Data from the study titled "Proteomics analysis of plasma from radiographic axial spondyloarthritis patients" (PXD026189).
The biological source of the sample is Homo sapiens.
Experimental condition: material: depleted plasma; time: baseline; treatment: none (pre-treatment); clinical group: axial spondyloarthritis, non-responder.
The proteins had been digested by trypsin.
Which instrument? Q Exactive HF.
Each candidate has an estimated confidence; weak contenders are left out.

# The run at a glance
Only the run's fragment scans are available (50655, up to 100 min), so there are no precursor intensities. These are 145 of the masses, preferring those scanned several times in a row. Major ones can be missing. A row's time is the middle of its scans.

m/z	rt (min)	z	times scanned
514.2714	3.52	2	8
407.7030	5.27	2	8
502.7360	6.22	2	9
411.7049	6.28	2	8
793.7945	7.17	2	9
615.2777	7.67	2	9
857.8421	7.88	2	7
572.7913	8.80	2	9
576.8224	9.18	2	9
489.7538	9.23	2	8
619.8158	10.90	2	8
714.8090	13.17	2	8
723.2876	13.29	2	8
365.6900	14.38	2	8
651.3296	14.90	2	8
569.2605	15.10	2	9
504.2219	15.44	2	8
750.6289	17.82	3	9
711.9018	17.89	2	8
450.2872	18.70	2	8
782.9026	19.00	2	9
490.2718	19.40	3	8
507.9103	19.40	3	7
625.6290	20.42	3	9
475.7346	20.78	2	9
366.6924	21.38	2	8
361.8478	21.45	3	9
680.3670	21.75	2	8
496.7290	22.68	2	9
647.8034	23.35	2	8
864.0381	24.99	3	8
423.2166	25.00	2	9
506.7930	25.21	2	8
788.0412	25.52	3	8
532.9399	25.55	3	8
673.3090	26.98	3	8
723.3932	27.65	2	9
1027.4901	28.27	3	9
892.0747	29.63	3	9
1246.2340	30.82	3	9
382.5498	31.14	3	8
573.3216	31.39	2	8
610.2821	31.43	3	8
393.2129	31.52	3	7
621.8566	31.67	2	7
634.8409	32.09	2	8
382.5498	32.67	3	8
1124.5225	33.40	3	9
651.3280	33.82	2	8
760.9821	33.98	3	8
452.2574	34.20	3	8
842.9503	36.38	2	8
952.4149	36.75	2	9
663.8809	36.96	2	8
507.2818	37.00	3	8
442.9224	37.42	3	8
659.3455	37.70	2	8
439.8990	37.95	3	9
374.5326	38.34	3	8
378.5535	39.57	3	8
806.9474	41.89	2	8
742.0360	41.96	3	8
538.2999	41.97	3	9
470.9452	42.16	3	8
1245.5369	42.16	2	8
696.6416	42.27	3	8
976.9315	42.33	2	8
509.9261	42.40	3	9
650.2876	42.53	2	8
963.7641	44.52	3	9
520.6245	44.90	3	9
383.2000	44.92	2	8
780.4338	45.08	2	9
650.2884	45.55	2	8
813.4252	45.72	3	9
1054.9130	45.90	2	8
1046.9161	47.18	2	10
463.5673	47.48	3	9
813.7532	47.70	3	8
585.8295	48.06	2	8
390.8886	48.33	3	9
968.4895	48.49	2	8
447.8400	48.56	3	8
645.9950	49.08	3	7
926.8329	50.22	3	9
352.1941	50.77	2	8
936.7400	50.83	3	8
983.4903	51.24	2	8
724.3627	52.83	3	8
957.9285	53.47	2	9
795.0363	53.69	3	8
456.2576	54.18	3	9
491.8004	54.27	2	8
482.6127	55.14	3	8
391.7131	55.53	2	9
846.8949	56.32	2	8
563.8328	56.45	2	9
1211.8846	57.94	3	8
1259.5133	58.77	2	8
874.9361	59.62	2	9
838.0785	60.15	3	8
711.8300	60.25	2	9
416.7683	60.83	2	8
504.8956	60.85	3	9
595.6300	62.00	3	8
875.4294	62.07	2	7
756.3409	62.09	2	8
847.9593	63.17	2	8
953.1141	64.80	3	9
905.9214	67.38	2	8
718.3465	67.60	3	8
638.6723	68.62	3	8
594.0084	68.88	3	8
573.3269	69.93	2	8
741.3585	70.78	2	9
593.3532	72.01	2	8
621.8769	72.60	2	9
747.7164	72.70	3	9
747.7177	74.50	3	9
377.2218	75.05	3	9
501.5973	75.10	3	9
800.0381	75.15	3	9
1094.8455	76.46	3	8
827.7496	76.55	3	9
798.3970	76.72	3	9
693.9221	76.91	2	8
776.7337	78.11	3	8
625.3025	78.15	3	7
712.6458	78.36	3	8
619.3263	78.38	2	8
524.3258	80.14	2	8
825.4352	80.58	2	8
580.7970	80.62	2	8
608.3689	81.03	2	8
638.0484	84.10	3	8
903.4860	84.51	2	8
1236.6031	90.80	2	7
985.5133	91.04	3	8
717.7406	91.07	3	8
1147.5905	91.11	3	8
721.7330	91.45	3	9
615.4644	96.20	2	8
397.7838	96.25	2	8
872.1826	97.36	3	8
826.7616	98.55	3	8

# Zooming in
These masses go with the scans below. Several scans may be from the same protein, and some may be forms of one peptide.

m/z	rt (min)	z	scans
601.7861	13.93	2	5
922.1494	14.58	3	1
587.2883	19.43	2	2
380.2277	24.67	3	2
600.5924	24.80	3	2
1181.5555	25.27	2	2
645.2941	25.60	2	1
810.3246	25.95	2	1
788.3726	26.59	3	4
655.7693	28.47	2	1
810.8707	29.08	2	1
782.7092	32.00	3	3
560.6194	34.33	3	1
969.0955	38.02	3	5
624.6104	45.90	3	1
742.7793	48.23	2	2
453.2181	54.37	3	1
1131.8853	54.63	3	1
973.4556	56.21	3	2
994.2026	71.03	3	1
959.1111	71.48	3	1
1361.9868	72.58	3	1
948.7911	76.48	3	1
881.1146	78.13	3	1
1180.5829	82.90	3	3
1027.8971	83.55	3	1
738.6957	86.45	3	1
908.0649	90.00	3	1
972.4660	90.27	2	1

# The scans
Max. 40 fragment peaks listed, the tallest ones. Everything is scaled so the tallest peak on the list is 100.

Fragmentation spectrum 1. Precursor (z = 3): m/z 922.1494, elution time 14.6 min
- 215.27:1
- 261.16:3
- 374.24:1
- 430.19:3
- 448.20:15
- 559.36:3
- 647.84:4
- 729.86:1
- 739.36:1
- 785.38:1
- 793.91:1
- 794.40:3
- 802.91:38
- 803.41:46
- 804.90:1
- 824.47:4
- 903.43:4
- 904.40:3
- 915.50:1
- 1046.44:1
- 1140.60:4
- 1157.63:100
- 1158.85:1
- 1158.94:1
Top hit: none found

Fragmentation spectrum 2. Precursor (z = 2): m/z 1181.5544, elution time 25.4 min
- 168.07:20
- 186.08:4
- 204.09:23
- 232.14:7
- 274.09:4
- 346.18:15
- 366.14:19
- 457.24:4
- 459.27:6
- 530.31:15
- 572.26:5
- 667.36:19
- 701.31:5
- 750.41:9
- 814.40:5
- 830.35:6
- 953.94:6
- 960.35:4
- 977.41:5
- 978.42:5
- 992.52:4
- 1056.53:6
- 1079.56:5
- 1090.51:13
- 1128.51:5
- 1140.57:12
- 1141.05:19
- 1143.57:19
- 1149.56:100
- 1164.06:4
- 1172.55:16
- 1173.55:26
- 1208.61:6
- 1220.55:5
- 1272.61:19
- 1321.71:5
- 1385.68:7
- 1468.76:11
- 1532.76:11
Top hit: VNKDDEEFIESNKM[Oxidation]HAINGR
Conf.: 0.99
Annotated peaks: y2 = 232.14 | y3 = 346.18 | b4 = 457.24 | y4 = 459.27 | y5 = 530.31 | b5 = 572.26 | y6 = 667.36 | b6 = 701.31 | y7 = 814.40 | b7 = 830.35 | b8 = 977.41 | b8 iso1 = 978.42 | y9 = 1056.53 | y10-CH4SO = 1079.56 | b9 = 1090.51 | y10 = 1143.57 | prec-CH4SO++ = 1149.56 | prec-H2O++ = 1172.55 | y11-CH4SO = 1208.61 | y11 = 1272.61 | y12 = 1385.68 | y13-CH4SO = 1468.76 | y13 = 1532.76

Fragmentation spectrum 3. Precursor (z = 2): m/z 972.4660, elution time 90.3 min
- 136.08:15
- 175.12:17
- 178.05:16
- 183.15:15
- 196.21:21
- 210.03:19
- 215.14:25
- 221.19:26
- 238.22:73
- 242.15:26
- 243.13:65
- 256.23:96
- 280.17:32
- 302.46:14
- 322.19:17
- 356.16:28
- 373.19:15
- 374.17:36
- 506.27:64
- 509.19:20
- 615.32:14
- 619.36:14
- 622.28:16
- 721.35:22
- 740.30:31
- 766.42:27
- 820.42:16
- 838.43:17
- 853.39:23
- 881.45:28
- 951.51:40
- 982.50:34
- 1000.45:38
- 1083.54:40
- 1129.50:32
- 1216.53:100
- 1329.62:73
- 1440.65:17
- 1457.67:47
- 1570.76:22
Top hit: ELMLQLSEFLC[Carbamidomethyl]EEFR
Conf.: 0.99
Annotated peaks: y1 = 175.12 | a2 = 215.14 | int. LQ = 242.15 | b2 = 243.13 | y2 = 322.19 | b3-H2O = 356.16 | int. MLQ = 373.19 | b3 = 374.17 | b5 = 615.32 | y5 = 740.30 | y6 = 853.39 | y7 = 1000.45 | y8 = 1129.50 | y9 = 1216.53 | y10 = 1329.62 | y11-NH3 = 1440.65 | y11 = 1457.67 | y12 = 1570.76

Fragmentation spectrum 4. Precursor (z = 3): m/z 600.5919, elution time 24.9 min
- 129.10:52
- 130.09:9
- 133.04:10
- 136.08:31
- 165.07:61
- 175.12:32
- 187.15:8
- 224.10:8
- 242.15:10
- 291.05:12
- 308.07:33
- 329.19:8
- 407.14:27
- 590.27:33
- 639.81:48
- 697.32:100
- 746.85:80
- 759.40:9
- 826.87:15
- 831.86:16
Top hit: M[Oxidation]C[Carbamidomethyl]VDVNEC[Carbamidomethyl]QRYPGR
Conf.: 0.99
Annotated peaks: imm. C(cam) = 133.04 | imm. Y = 136.08 | y1 = 175.12 | b2 = 308.07 | y3 = 329.19 | b3 = 407.14 | y9++ = 590.27 | y10++ = 639.81 | y11++ = 697.32 | y12++ = 746.85 | y6-NH3 = 759.40 | y13++ = 826.87

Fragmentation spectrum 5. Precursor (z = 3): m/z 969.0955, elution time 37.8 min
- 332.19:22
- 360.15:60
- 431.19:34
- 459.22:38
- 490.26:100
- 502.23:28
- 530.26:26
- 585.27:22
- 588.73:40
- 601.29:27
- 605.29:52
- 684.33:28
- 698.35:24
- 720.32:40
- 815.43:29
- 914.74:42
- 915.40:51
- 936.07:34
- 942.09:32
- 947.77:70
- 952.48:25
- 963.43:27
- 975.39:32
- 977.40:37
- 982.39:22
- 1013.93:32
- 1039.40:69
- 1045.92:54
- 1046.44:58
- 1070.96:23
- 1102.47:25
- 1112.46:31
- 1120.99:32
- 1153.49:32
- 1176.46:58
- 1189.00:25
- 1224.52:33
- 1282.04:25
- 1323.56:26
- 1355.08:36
Top hit: VPFDAATLHTSTAM[Oxidation]AAQHGM[Oxidation]DDDGTGQK
Conf.: 0.99
Annotated peaks: y3 = 332.19 | int. PFD = 360.15 | int. PFDA = 431.19 | b4 = 459.22 | y5 = 490.26 | int. PFDAA = 502.23 | b5 = 530.26 | y11++ = 588.73 | b6 = 601.29 | y6 = 605.29 | b7-H2O = 684.33 | y7 = 720.32 | b8 = 815.43 | y27+++ = 936.07 | b9 = 952.48 | prec-NH3+++ = 963.43 | y19++ = 977.40 | y20-CH4SO++ = 1013.93 | y10 = 1039.40 | y20++ = 1045.92 | y21++ = 1102.47 | y11-CH4SO = 1112.46 | y11 = 1176.46 | y26++ = 1355.08

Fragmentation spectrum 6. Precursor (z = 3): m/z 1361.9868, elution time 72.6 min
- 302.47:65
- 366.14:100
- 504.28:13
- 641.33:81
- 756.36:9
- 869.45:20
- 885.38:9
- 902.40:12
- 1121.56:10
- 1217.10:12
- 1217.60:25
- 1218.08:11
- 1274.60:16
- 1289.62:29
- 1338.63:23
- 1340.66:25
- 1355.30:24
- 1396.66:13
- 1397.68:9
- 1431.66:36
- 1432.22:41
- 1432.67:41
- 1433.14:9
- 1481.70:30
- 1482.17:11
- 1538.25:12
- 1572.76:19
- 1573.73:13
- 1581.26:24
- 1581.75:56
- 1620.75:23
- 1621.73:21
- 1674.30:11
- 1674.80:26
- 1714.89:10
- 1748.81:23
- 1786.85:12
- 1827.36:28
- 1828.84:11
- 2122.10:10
Top hit: VSNGAGTM[Oxidation]SVSLVADENPFAQGALKSEDC[Carbamidomethyl]FILDHGKDGK picked at isotope +3
Conf.: 0.45
Other contenders: VSNGAGTM[Oxidation]SVSLVADEN[Deamidated]PFAQGALKSEDC[Carbamidomethyl]FILDHGKDGK picked at isotope +2, probability 0.35; VSNGAGTM[Oxidation]SVSLVADENPFAQ[Deamidated]GALKSEDC[Carbamidomethyl]FILDHGKDGK picked at isotope +2, probability 0.10
The 1 Da shift has two readings: isotope or deamidation.
Annotated peaks for the leading candidate: y5 = 504.28 | y6 = 641.33 | y7 = 756.36 | y8 = 869.45 | b10-H2O = 902.40 | y22++ = 1217.10 | y22++ iso1 = 1217.60 | b26++ = 1274.60 | y11 = 1289.62 | y24++ = 1338.63 | prec-NH3+++ = 1355.30 | b28++ = 1396.66 | y26++ = 1431.66 | y29-NH3++ = 1572.76 | y29++ = 1581.26 | y29++ iso1 = 1581.75 | y14 = 1620.75 | y31++ = 1674.30 | y31++ iso1 = 1674.80 | y15 = 1748.81

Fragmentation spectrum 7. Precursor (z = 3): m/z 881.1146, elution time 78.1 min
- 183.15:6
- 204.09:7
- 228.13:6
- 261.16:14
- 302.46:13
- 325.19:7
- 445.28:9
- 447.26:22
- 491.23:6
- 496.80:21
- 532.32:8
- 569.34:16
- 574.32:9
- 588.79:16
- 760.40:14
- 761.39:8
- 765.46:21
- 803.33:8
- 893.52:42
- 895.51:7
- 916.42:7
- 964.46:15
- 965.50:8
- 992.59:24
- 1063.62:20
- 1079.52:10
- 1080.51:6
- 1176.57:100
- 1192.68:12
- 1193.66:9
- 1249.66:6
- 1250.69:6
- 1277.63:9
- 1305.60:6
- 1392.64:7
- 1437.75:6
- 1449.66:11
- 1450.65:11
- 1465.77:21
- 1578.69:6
Top hit: VLRAQ[Deamidated]PVQVAEGSEPDGFWEALGGK
Conf.: 0.95
Annotated peaks: int. VQ = 228.13 | y3 = 261.16 | b6-NH3++ = 325.19 | y5 = 445.28 | b8++ = 447.26 | b9++ = 496.80 | b10++ = 532.32 | b5 = 569.34 | y6 = 574.32 | y11++ = 588.79 | y7 = 760.40 | b7 = 765.46 | b8 = 893.52 | b9 = 992.59 | b10 = 1063.62 | y10 = 1079.52 | y11 = 1176.57 | b11 = 1192.68 | y12 = 1305.60 | y13 = 1392.64 | y14 = 1449.66 | b14 = 1465.77 | y15 = 1578.69

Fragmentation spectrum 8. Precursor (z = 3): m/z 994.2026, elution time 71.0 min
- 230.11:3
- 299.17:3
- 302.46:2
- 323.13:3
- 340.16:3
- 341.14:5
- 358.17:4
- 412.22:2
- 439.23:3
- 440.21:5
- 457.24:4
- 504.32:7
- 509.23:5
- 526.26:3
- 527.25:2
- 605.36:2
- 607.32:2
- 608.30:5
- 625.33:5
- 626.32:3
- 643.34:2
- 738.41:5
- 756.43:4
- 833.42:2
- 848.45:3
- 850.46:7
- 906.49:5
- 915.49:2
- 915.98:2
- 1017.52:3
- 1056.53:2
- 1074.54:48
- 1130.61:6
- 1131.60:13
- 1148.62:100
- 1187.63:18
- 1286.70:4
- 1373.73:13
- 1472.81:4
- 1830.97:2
Top hit: unidentified

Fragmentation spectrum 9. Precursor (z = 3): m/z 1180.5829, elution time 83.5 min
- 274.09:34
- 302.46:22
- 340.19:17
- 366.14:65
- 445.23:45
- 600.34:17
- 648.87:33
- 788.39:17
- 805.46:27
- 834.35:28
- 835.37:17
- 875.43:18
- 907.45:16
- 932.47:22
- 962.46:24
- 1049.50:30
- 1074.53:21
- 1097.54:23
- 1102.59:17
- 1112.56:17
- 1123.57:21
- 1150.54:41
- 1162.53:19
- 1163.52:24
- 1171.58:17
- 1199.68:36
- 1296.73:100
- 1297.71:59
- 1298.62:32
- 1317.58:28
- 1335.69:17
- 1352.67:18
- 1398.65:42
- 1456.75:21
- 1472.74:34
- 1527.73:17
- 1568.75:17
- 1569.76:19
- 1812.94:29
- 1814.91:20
Top hit: RPFGTC[Carbamidomethyl]DPKDYLIEDGTVHLVYGILEEPFR picked at isotope +3
Conf.: 0.50
Other contenders: something unlisted, probability 0.50
Annotated peaks: b7 = 834.35 | y9 = 1123.57 | y27++ = 1568.75

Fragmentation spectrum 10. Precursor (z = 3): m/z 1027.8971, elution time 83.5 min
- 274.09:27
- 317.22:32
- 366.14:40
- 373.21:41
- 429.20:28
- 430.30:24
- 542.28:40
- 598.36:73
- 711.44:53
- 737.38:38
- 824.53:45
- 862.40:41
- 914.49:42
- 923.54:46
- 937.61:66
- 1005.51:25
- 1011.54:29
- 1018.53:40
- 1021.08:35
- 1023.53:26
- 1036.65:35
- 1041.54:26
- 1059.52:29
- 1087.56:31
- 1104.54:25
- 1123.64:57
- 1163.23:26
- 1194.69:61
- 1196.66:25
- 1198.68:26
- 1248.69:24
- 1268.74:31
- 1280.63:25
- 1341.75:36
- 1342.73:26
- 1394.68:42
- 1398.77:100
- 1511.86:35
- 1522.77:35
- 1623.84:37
Top hit: unidentified

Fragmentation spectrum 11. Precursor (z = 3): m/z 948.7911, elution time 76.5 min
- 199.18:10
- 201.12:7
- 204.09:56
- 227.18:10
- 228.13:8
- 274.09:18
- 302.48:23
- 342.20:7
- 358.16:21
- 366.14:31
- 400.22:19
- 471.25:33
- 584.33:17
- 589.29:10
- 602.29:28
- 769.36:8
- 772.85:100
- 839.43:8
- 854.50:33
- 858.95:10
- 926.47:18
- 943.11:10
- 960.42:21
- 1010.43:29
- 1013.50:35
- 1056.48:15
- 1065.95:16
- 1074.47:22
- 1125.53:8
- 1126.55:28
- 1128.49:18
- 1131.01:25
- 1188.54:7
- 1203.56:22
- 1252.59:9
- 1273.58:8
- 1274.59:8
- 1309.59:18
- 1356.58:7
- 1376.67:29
Top hit: NWRDPDQTDGLGLSYLSSHIAN[Deamidated]VER
Conf.: 0.80
Other contenders: something unlisted, probability 0.20
Annotated peaks: y5 = 589.29 | b14-H2O++ = 769.36 | y7 = 839.43 | y16++ = 858.95 | y8 = 926.47 | prec-NH3+++ = 943.11 | y9 = 1013.50 | b9 = 1128.49 | y12 = 1376.67
Another precursor seems to contribute: ILDELLQTC[Carbamidomethyl]VDPEDC[Carbamidomethyl]PVC[Carbamidomethyl]EVAGRR [z=3] - b2 = 227.18 | b3 = 342.20 | b4 = 471.25 | b5 = 584.33 | y10 = 1203.56

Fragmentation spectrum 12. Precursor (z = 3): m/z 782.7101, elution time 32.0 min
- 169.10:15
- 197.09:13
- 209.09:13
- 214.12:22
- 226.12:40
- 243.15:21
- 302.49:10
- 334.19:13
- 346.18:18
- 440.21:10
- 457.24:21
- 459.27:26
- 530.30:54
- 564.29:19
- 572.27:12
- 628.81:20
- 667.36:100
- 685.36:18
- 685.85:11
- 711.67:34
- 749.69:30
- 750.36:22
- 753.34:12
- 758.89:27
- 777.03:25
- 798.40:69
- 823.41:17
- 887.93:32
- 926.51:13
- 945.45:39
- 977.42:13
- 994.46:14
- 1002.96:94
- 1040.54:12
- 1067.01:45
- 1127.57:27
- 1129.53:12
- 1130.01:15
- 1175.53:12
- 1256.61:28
Compared with scan 2, the neutral mass is about 15.99 Da lighter. Shared peaks include scan 2's b4, b5, b8, y3, y4, y5 and y6. Shifted by that mass: that scan's y7 to 798.40, y9 to 1040.54, y10 to 1127.57, y11 to 1256.61.
Top hit: VNKDDEEFIESNKMHAINGR
Conf.: 0.99
Annotated peaks: b2-NH3 = 197.09 | b2 = 214.12 | int. NK = 243.15 | y6++ = 334.19 | y3 = 346.18 | b4-NH3 = 440.21 | b4 = 457.24 | y4 = 459.27 | y5 = 530.30 | y10++ = 564.29 | b5 = 572.27 | y11++ = 628.81 | y6 = 667.36 | y12++ = 685.36 | y18+++ = 711.67 | y19+++ = 749.69 | y13++ = 758.89 | prec-NH3+++ = 777.03 | y7 = 798.40 | y14++ = 823.41 | y15++ = 887.93 | y8 = 926.51 | y16++ = 945.45 | b8 = 977.42 | y17++ = 1002.96 | y9 = 1040.54 | y18++ = 1067.01 | y10 = 1127.57 | y11 = 1256.61

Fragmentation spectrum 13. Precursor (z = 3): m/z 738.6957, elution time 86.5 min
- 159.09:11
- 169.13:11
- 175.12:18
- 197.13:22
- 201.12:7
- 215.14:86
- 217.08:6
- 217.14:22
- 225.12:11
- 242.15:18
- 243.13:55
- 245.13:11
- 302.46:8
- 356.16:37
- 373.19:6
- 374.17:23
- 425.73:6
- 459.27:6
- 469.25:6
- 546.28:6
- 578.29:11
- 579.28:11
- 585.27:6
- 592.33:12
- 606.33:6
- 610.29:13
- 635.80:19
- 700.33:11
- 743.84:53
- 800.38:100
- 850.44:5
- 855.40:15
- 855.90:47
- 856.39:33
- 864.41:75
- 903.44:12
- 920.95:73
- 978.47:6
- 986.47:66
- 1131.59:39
Relative to scan 3, the neutral mass is about 270.15 Da heavier. Shared peaks include scan 3's b2, b3 and y1. Shifted by that mass: that scan's y2 to 592.33 (y4 here).
Top hit: ELMLQLSEFLC[Carbamidomethyl]EEFRNR
Conf.: 0.99
Annotated peaks: y1 = 175.12 | int. LS = 201.12 | a2 = 215.14 | int. SE = 217.08 | int. LM-CO = 217.14 | b2-H2O = 225.12 | int. LQ = 242.15 | b2 = 243.13 | int. LM = 245.13 | b3-H2O = 356.16 | int. MLQ = 373.19 | b3 = 374.17 | b4-H2O = 469.25 | y4 = 592.33 | y9++ = 635.80 | y10++ = 700.33 | y11++ = 743.84 | y12++ = 800.38 | y13-H2O++ = 855.40 | y13-NH3++ = 855.90 | y13++ = 864.41 | y14++ = 920.95 | y15++ = 986.47

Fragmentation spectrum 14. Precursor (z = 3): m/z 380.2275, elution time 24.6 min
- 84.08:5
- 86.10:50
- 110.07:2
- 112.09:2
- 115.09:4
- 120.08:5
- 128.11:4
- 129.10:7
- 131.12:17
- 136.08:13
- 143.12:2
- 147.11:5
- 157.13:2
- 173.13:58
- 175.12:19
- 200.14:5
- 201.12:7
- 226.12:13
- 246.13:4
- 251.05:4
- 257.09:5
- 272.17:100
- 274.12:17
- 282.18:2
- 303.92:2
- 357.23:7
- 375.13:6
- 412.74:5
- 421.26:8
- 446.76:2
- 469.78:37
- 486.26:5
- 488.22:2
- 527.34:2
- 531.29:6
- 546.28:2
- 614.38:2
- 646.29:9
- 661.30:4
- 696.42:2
Top hit: SIPQVSPVRR
Conf.: 0.99
Annotated peaks: imm. L/I = 86.10 | imm. R-NH3 = 112.09 | a2 = 173.13 | y1 = 175.12 | b2 = 201.12 | int. PQ = 226.12 | y6++ = 357.23 | y7-NH3++ = 412.74 | y7++ = 421.26 | y8++ = 469.78 | y4 = 527.34 | y5 = 614.38 | y6-NH3 = 696.42

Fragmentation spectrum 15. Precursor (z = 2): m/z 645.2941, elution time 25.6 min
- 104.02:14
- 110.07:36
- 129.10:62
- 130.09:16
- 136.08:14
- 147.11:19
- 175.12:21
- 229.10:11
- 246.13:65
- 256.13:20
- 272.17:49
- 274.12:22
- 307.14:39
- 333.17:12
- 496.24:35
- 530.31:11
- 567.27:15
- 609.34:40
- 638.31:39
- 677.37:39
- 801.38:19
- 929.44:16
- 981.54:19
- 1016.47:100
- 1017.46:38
Top hit: IC[Carbamidomethyl]SQYAAYGKE
Conf.: 0.99
Annotated peaks: imm. Y = 136.08 | a2 = 246.13 | b2 = 274.12 | y3 = 333.17 | y4 = 496.24 | y5 = 567.27 | y6 = 638.31 | y7 = 801.38 | y8 = 929.44 | y9 = 1016.47

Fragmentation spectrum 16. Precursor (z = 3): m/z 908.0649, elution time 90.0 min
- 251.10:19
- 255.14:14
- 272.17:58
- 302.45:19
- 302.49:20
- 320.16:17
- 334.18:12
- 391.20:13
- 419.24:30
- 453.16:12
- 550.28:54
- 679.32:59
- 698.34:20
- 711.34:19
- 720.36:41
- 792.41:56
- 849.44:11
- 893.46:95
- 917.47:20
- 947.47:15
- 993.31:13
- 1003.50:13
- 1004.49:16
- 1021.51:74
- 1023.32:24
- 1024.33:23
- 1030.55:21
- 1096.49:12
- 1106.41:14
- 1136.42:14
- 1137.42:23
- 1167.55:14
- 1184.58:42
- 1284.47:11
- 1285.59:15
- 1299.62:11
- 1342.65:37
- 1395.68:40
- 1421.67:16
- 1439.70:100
Top hit: GVYSSDVFDIFPGTYQTLEMFPR, carrying an iron(III) ion in place of three protons (+52.911 Da) at an undetermined site
Conf.: 0.90
Annotated peaks: int. YS = 251.10 | y2-NH3 = 255.14 | y2 = 272.17 | b3 = 320.16 | y3 = 419.24 | y4 = 550.28 | y5 = 679.32 | y12-H2O++ = 711.34 | y12++ = 720.36 | y6 = 792.41 | y7 = 893.46 | y8-H2O = 1003.50 | y8-NH3 = 1004.49 | y8 = 1021.51 | b9 = 1023.32 | b10 = 1136.42 | y9-NH3 = 1167.55 | y9 = 1184.58 | y11 = 1342.65 | y12 = 1439.70

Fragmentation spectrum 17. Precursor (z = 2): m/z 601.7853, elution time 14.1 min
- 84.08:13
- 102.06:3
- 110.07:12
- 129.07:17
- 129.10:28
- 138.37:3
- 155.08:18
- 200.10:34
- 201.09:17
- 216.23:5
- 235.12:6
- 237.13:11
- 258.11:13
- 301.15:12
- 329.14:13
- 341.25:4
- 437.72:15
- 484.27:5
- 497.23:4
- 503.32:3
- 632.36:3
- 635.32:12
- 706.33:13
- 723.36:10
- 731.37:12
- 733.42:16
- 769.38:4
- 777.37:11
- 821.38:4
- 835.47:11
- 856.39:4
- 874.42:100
Top hit: AGAEPASEREVS
Conf.: 0.90
Annotated peaks: imm. E = 102.06 | b2 = 129.07 | b3 = 200.10 | int. AE = 201.09 | int. GAE = 258.11 | a4 = 301.15 | b4 = 329.14 | y8++ = 437.72 | b6 = 497.23 | y6 = 706.33 | y7 = 777.37 | y8 = 874.42

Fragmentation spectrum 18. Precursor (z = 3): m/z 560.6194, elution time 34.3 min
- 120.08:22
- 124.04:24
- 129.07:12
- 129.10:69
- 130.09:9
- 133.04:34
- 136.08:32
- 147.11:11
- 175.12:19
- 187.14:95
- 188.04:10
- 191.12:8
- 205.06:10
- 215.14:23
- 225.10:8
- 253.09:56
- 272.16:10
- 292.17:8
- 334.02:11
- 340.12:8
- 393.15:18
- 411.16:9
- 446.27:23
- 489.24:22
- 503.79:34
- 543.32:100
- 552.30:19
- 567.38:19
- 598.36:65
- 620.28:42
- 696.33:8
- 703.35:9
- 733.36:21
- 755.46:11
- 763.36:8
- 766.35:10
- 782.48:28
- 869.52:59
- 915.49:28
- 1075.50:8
Top hit: TLYKVQ[Deamidated]NEC[Carbamidomethyl]PGITR
Conf.: 0.50
Other contenders: TLYKVQN[Deamidated]EC[Carbamidomethyl]PGITR, probability 0.40
Too few site-determining ions to place the modification firmly.
Annotated peaks for the leading candidate: imm. C(cam) = 133.04 | imm. Y = 136.08 | y1 = 175.12 | a2 = 187.14 | b2 = 215.14 | y5++ = 272.16 | y4 = 446.27 | y12+++ = 489.24 | y5 = 543.32 | y6 = 703.35 | y12++ = 733.36 | y9 = 1075.50

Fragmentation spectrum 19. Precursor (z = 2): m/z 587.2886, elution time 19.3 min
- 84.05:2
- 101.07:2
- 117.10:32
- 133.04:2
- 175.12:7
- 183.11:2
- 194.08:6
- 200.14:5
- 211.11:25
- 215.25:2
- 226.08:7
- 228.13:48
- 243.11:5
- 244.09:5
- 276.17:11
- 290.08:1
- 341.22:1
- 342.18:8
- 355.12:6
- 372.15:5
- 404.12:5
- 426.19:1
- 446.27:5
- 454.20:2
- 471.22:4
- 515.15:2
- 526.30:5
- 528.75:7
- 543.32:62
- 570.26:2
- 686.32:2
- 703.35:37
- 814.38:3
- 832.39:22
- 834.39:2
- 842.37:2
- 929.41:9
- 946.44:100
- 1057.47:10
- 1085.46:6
Top hit: VQNEC[Carbamidomethyl]PGITR
Conf.: 0.99
Annotated peaks: imm. E-H2O = 84.05 | imm. Q = 101.07 | imm. C(cam) = 133.04 | y1 = 175.12 | a2 = 200.14 | b2-NH3 = 211.11 | int. NE-H2O = 226.08 | b2 = 228.13 | int. QN = 243.11 | int. NE = 244.09 | y2 = 276.17 | int. EC[Carbamidomethyl] = 290.08 | b3 = 342.18 | int. QNE = 372.15 | int. NEC[Carbamidomethyl] = 404.12 | y4 = 446.27 | b4-NH3 = 454.20 | b4 = 471.22 | y5-NH3 = 526.30 | y9-H2O++ = 528.75 | y5 = 543.32 | y6 = 703.35 | y7 = 832.39 | y8-NH3 = 929.41 | y8 = 946.44 | y9-NH3 = 1057.47

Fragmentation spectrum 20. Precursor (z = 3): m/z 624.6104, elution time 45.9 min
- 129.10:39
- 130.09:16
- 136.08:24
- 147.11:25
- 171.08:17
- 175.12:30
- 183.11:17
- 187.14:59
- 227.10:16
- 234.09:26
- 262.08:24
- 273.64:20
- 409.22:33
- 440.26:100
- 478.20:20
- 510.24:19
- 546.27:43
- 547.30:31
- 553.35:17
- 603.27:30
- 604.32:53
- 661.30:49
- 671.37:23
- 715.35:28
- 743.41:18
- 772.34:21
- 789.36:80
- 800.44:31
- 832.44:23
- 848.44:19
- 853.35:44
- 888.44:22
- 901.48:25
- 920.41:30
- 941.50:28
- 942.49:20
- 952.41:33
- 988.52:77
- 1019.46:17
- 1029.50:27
Top hit: [Gln->pyro-Glu]-QQTHM[Oxidation]LDVMQDHFSR
Conf.: 0.99
Annotated peaks: y1 = 175.12 | y4++ = 273.64 | y3 = 409.22 | b4 = 478.20 | y8++ = 510.24 | y4 = 546.27 | prec-CH4SO+++ = 603.27 | y5 = 661.30 | y6-NH3 = 772.34 | y6 = 789.36 | b7 = 853.35 | y7 = 920.41 | b8 = 952.41 | y8 = 1019.46

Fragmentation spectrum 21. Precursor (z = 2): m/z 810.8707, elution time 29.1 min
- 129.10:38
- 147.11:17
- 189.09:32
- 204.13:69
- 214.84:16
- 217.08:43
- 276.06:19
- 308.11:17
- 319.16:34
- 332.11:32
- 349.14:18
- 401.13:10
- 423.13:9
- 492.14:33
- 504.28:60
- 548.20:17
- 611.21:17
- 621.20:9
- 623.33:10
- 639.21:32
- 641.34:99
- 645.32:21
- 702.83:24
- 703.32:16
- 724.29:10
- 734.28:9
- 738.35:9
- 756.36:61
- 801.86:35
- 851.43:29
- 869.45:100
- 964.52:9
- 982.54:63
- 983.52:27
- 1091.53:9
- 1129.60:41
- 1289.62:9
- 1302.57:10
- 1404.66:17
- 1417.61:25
Top hit: SEDC[Carbamidomethyl]FILDHGKDGK
Conf.: 0.99
Annotated peaks: y1-H2O = 129.10 | y1 = 147.11 | a2 = 189.09 | y2 = 204.13 | b2 = 217.08 | int. DC[Carbamidomethyl] = 276.06 | int. C[Carbamidomethyl]F = 308.11 | y3 = 319.16 | b3 = 332.11 | int. DC[Carbamidomethyl]F = 423.13 | b4 = 492.14 | y5 = 504.28 | a5 = 611.21 | b5-H2O = 621.20 | y6-H2O = 623.33 | b5 = 639.21 | y6 = 641.34 | y11++ = 645.32 | y12++ = 702.83 | b6-H2O = 734.28 | y7-H2O = 738.35 | y7 = 756.36 | prec-H2O++ = 801.86 | y8-H2O = 851.43 | y8 = 869.45 | y9-H2O = 964.52 | y9 = 982.54 | y10 = 1129.60 | y11 = 1289.62 | b11 = 1302.57 | y12 = 1404.66 | b12 = 1417.61

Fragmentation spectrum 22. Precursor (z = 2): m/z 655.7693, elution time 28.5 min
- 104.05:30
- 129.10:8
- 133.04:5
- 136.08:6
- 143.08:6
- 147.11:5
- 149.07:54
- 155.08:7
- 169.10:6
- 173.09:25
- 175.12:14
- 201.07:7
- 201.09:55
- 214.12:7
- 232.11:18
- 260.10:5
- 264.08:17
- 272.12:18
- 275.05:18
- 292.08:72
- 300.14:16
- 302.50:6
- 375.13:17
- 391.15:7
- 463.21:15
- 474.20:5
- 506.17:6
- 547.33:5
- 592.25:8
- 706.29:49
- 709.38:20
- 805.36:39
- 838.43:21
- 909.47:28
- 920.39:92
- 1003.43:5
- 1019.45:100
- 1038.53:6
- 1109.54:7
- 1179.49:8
Top hit: MC[Carbamidomethyl]VDVNEC[Carbamidomethyl]QR
Conf.: 0.99
Annotated peaks: imm. M = 104.05 | imm. C(cam) = 133.04 | y1 = 175.12 | int. VN = 214.12 | int. C[Carbamidomethyl]V-CO = 232.11 | int. C[Carbamidomethyl]V = 260.10 | a2 = 264.08 | b2 = 292.08 | int. C[Carbamidomethyl]VD = 375.13 | b3 = 391.15 | y3 = 463.21 | int. C[Carbamidomethyl]VDV = 474.20 | b4 = 506.17 | y4 = 592.25 | y5 = 706.29 | y6 = 805.36 | y7 = 920.39 | y8 = 1019.45 | y9 = 1179.49

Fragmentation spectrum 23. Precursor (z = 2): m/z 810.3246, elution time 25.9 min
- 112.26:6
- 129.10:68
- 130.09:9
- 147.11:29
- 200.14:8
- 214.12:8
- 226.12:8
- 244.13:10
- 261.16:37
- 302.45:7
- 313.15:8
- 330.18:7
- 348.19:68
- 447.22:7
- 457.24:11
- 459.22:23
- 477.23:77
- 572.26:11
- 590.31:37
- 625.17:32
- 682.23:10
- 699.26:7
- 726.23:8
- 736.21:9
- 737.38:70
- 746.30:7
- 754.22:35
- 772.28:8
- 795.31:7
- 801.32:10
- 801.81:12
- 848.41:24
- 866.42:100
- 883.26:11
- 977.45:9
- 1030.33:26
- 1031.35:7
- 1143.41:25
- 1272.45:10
Top hit: VNKDDEEFIESNK and an iron(III) ion in place of three protons (+52.911 Da), position not fixed by the fragments
Conf.: 0.90
Annotated peaks: y1-H2O = 129.10 | y1-NH3 = 130.09 | y1 = 147.11 | b2 = 214.12 | y2-NH3 = 244.13 | y2 = 261.16 | y3-H2O = 330.18 | y3 = 348.19 | b4 = 457.24 | y4-H2O = 459.22 | y4 = 477.23 | y5 = 590.31 | b5 = 625.17 | a6 = 726.23 | b6-H2O = 736.21 | y6 = 737.38 | b6 = 754.22 | prec-H2O++ = 801.32 | prec-NH3++ = 801.81 | y7-H2O = 848.41 | y7 = 866.42 | b7 = 883.26 | y8-H2O = 977.45 | b8 = 1030.33 | b9 = 1143.41 | b10 = 1272.45

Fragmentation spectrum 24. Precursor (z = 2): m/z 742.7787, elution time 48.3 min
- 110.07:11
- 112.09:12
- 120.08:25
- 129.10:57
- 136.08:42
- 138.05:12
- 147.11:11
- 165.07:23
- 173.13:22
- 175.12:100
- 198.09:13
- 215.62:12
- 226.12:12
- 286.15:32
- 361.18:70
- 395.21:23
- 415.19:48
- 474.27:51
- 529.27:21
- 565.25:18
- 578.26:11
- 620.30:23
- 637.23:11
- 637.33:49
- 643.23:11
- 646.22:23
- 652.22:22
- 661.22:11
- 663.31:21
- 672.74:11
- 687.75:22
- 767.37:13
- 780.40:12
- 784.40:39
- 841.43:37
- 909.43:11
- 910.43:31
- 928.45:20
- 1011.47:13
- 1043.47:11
Top hit: QSEDSTFYLGER, carrying an iron(III) ion in place of three protons (+52.911 Da) at an undetermined site
Conf.: 0.40
Other contenders: something unlisted, probability 0.60
Annotated peaks: imm. R-NH3 = 112.09 | imm. F = 120.08 | imm. Y = 136.08 | y1 = 175.12 | b2-H2O = 198.09 | y2-H2O = 286.15 | y3 = 361.18 | y4 = 474.27 | y5-NH3 = 620.30 | y5 = 637.33 | y6-NH3 = 767.37 | y6 = 784.40

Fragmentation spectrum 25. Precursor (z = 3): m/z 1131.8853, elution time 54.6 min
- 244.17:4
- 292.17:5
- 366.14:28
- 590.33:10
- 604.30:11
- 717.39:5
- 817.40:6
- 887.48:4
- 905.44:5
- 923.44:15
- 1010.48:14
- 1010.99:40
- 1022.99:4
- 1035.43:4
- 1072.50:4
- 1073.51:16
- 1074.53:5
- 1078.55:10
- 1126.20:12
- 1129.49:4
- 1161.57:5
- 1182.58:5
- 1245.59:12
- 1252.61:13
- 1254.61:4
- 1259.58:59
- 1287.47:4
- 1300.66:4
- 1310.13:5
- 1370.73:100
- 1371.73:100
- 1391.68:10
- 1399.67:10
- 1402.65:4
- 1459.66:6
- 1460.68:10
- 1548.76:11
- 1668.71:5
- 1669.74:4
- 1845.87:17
Top hit: IAYKNWETEITAQPDGGKTENC[Carbamidomethyl]AVLSGAANGK
Conf.: 0.90
Annotated peaks: b5 = 590.33 | y7 = 604.30 | y8 = 717.39 | y17++ = 817.40 | y10 = 887.48 | b7 = 905.44 | y19++ = 923.44 | y21++ = 1022.99 | y22++ = 1073.51 | prec-NH3+++ = 1126.20 | y12 = 1161.57 | b22-NH3++ = 1245.59 | y14 = 1391.68 | y27++ = 1402.65 | y28++ = 1459.66 | b13 = 1548.76 | y19 = 1845.87

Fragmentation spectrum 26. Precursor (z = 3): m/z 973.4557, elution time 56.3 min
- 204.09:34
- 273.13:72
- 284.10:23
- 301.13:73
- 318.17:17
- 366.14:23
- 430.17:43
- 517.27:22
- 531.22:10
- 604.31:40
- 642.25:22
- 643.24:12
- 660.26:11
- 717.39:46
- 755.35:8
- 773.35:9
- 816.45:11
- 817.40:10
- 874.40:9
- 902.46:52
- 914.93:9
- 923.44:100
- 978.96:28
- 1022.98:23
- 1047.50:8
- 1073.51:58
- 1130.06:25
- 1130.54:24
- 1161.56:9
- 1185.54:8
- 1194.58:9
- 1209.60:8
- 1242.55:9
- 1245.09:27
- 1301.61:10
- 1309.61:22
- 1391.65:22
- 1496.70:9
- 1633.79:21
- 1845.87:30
Compared with scan 25, this peptide measures about 475.29 Da lighter. Shared peaks include that scan's y7, y8, y12, y14, y17++, y19, y19++ and y21++.
Top hit: NWETEITAQPDGGKTENC[Carbamidomethyl]AVLSGAANGK
Conf.: 0.99
Annotated peaks: a2 = 273.13 | b2-NH3 = 284.10 | b2 = 301.13 | y3 = 318.17 | b3 = 430.17 | y6 = 517.27 | b4 = 531.22 | y7 = 604.31 | b5-H2O = 642.25 | b5-NH3 = 643.24 | b5 = 660.26 | y8 = 717.39 | b14-H2O++ = 755.35 | b6 = 773.35 | y9 = 816.45 | y17++ = 817.40 | b7 = 874.40 | y19-NH3++ = 914.93 | y19++ = 923.44 | y20-NH3++ = 978.96 | y21++ = 1022.98 | b9 = 1073.51 | y23++ = 1130.06 | y12 = 1161.56 | y24++ = 1194.58 | y25++ = 1245.09 | y26++ = 1309.61 | y14 = 1391.65 | y17 = 1633.79 | y19 = 1845.87

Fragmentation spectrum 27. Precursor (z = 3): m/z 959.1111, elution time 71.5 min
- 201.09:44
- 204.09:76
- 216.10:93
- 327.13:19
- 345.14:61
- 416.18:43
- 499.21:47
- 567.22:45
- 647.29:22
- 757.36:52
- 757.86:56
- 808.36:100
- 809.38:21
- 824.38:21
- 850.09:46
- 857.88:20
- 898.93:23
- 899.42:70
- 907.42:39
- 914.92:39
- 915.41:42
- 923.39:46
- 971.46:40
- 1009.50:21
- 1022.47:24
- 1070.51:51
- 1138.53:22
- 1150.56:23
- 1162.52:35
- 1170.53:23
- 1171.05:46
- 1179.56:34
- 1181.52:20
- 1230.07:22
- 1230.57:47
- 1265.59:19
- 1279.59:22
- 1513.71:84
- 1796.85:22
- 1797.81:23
Top hit: unassigned

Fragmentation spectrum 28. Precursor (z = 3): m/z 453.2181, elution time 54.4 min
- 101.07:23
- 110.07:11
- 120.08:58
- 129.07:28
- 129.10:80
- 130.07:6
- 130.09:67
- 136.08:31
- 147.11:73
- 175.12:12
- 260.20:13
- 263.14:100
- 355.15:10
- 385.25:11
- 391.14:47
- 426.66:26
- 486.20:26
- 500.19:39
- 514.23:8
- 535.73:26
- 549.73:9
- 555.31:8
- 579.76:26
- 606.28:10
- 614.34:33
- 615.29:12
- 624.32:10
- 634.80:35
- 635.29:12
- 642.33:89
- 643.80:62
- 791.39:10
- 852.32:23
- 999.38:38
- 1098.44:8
Top hit: AGALNSNDAFVLK + a calcium ion in place of two protons (+37.947 Da) (site open)
Conf.: 0.90
Annotated peaks: a2 = 101.07 | imm. F = 120.08 | b2 = 129.07 | y1-H2O = 129.10 | y1-NH3 = 130.09 | y1 = 147.11 | y2 = 260.20 | y9-H2O++ = 514.23 | y11-H2O++ = 606.28 | y11++ = 615.29 | y12-H2O++ = 634.80 | y12-NH3++ = 635.29 | y12++ = 643.80 | b9 = 852.32 | b10 = 999.38 | b11 = 1098.44

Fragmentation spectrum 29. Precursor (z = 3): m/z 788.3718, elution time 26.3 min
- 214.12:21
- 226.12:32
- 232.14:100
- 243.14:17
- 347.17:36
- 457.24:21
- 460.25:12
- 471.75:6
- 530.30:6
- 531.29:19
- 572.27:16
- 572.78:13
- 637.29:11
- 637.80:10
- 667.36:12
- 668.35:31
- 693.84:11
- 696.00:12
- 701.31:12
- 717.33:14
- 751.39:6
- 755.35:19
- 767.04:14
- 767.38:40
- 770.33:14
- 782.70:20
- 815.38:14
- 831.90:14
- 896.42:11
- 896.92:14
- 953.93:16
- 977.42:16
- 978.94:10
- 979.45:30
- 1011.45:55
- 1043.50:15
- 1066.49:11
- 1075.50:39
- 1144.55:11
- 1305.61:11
Compared with scan 2, the neutral mass is about 1.00 Da heavier. Recurring here: that scan's b4, b5, b6, b8 and y2. Shifted by that mass: scan 2's y6 to 668.35, y7 to 815.38, y10 to 1144.55.
Top hit: VNKDDEEFIESNKM[Oxidation]HAIN[Deamidated]GR
Conf.: 0.99
Annotated peaks: b2 = 214.12 | y2 = 232.14 | int. NK = 243.14 | y3 = 347.17 | b4 = 457.24 | y4 = 460.25 | y5 = 531.29 | b5 = 572.27 | y10++ = 572.78 | y6 = 668.35 | y12++ = 693.84 | b6 = 701.31 | y18+++ = 717.33 | y7-CH4SO = 751.39 | y19+++ = 755.35 | prec-CH4SO+++ = 767.04 | y13++ = 767.38 | prec-NH3+++ = 782.70 | y7 = 815.38 | y14++ = 831.90 | y15++ = 896.42 | y15++ iso1 = 896.92 | y16++ = 953.93 | b8 = 977.42 | y17-CH4SO++ = 979.45 | y17++ = 1011.45 | y18-CH4SO++ = 1043.50 | b18++ = 1066.49 | y18++ = 1075.50 | y10 = 1144.55

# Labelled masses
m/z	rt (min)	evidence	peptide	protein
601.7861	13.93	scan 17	AGAEPASEREVS	KNG1 (or a close relative)
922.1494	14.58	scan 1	not assigned	-
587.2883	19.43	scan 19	VQNEC[Carbamidomethyl]PGITR	CPN1
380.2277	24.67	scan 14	SIPQVSPVRR	CPN1
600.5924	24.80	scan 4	M[Oxidation]C[Carbamidomethyl]VDVNEC[Carbamidomethyl]QRYPGR	FBLN1
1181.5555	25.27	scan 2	VNKDDEEFIESNKM[Oxidation]HAINGR	CP
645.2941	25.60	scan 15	IC[Carbamidomethyl]SQYAAYGKE	GC of Bos taurus, a contaminant
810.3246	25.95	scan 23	VNKDDEEFIESNK with an iron(III) ion in place of three protons (+52.911 Da); the site is not settled	CP
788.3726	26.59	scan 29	VNKDDEEFIESNKM[Oxidation]HAIN[Deamidated]GR	CP
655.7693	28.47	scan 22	MC[Carbamidomethyl]VDVNEC[Carbamidomethyl]QR	FBLN1
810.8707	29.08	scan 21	SEDC[Carbamidomethyl]FILDHGKDGK	GSN
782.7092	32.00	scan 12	VNKDDEEFIESNKMHAINGR	CP
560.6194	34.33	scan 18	TLYKVQ[Deamidated]NEC[Carbamidomethyl]PGITR (site uncertain)	CPN1
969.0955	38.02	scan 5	VPFDAATLHTSTAM[Oxidation]AAQHGM[Oxidation]DDDGTGQK	GSN
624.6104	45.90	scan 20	[Gln->pyro-Glu]-QQTHM[Oxidation]LDVMQDHFSR	CLU
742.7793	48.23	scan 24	QSEDSTFYLGER and an iron(III) ion in place of three protons (+52.911 Da), position not fixed by the fragments (only a guess)	CP, if the peptide is right
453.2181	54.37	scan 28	AGALNSNDAFVLK with a calcium ion in place of two protons (+37.947 Da) (unlocalised)	GSN
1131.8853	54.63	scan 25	IAYKNWETEITAQPDGGKTENC[Carbamidomethyl]AVLSGAANGK	CLEC3B
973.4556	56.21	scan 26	NWETEITAQPDGGKTENC[Carbamidomethyl]AVLSGAANGK	CLEC3B
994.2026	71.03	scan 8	not assigned	-
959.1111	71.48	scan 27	not assigned	-
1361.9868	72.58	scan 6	VSNGAGTM[Oxidation]SVSLVADENPFAQGALKSEDC[Carbamidomethyl]FILDHGKDGK picked at isotope +3 (uncertain)	GSN
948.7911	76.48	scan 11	NWRDPDQTDGLGLSYLSSHIAN[Deamidated]VER (uncertain)	GSN, if the peptide is right
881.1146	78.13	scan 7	VLRAQ[Deamidated]PVQVAEGSEPDGFWEALGGK	GSN
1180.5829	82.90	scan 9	RPFGTC[Carbamidomethyl]DPKDYLIEDGTVHLVYGILEEPFR picked at isotope +3 (only a guess)	DBH, if the peptide is right
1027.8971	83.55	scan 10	not assigned	-
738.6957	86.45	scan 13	ELMLQLSEFLC[Carbamidomethyl]EEFRNR	CPN1
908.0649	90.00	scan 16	GVYSSDVFDIFPGTYQTLEMFPR plus an iron(III) ion in place of three protons (+52.911 Da), site not determined	CP
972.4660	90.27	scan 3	ELMLQLSEFLC[Carbamidomethyl]EEFR	CPN1

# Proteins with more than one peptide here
- Scans 2, 12, 16, 23 and 29: 3 peptides of Ceruloplasmin (CP, P00450). These scans cover residues 945-964 and 1009-1031 of its 1065 residues. Scan 24 may belong here too.
- Scans 3, 13, 14, 18 and 19: 5 peptides of Carboxypeptidase N catalytic chain (CPN1, P15169). These scans cover residues 34-47, 94-110 and 418-427 of its 458 residues.
- Scans 4 and 22: 2 peptides of Fibulin-1 (FBLN1, P23142). These scans cover residues 396-409 of its 703 residues.
- Scans 5, 6, 7, 21 and 28: 5 peptides of Gelsolin (GSN, P06396). These scans cover residues 303-341, 420-447, 585-597 and 624-648 of its 782 residues. Scan 11 may belong here too.
- Scans 25 and 26: 2 peptides of Tetranectin (CLEC3B, P05452). These scans cover residues 152-183 of its 202 residues.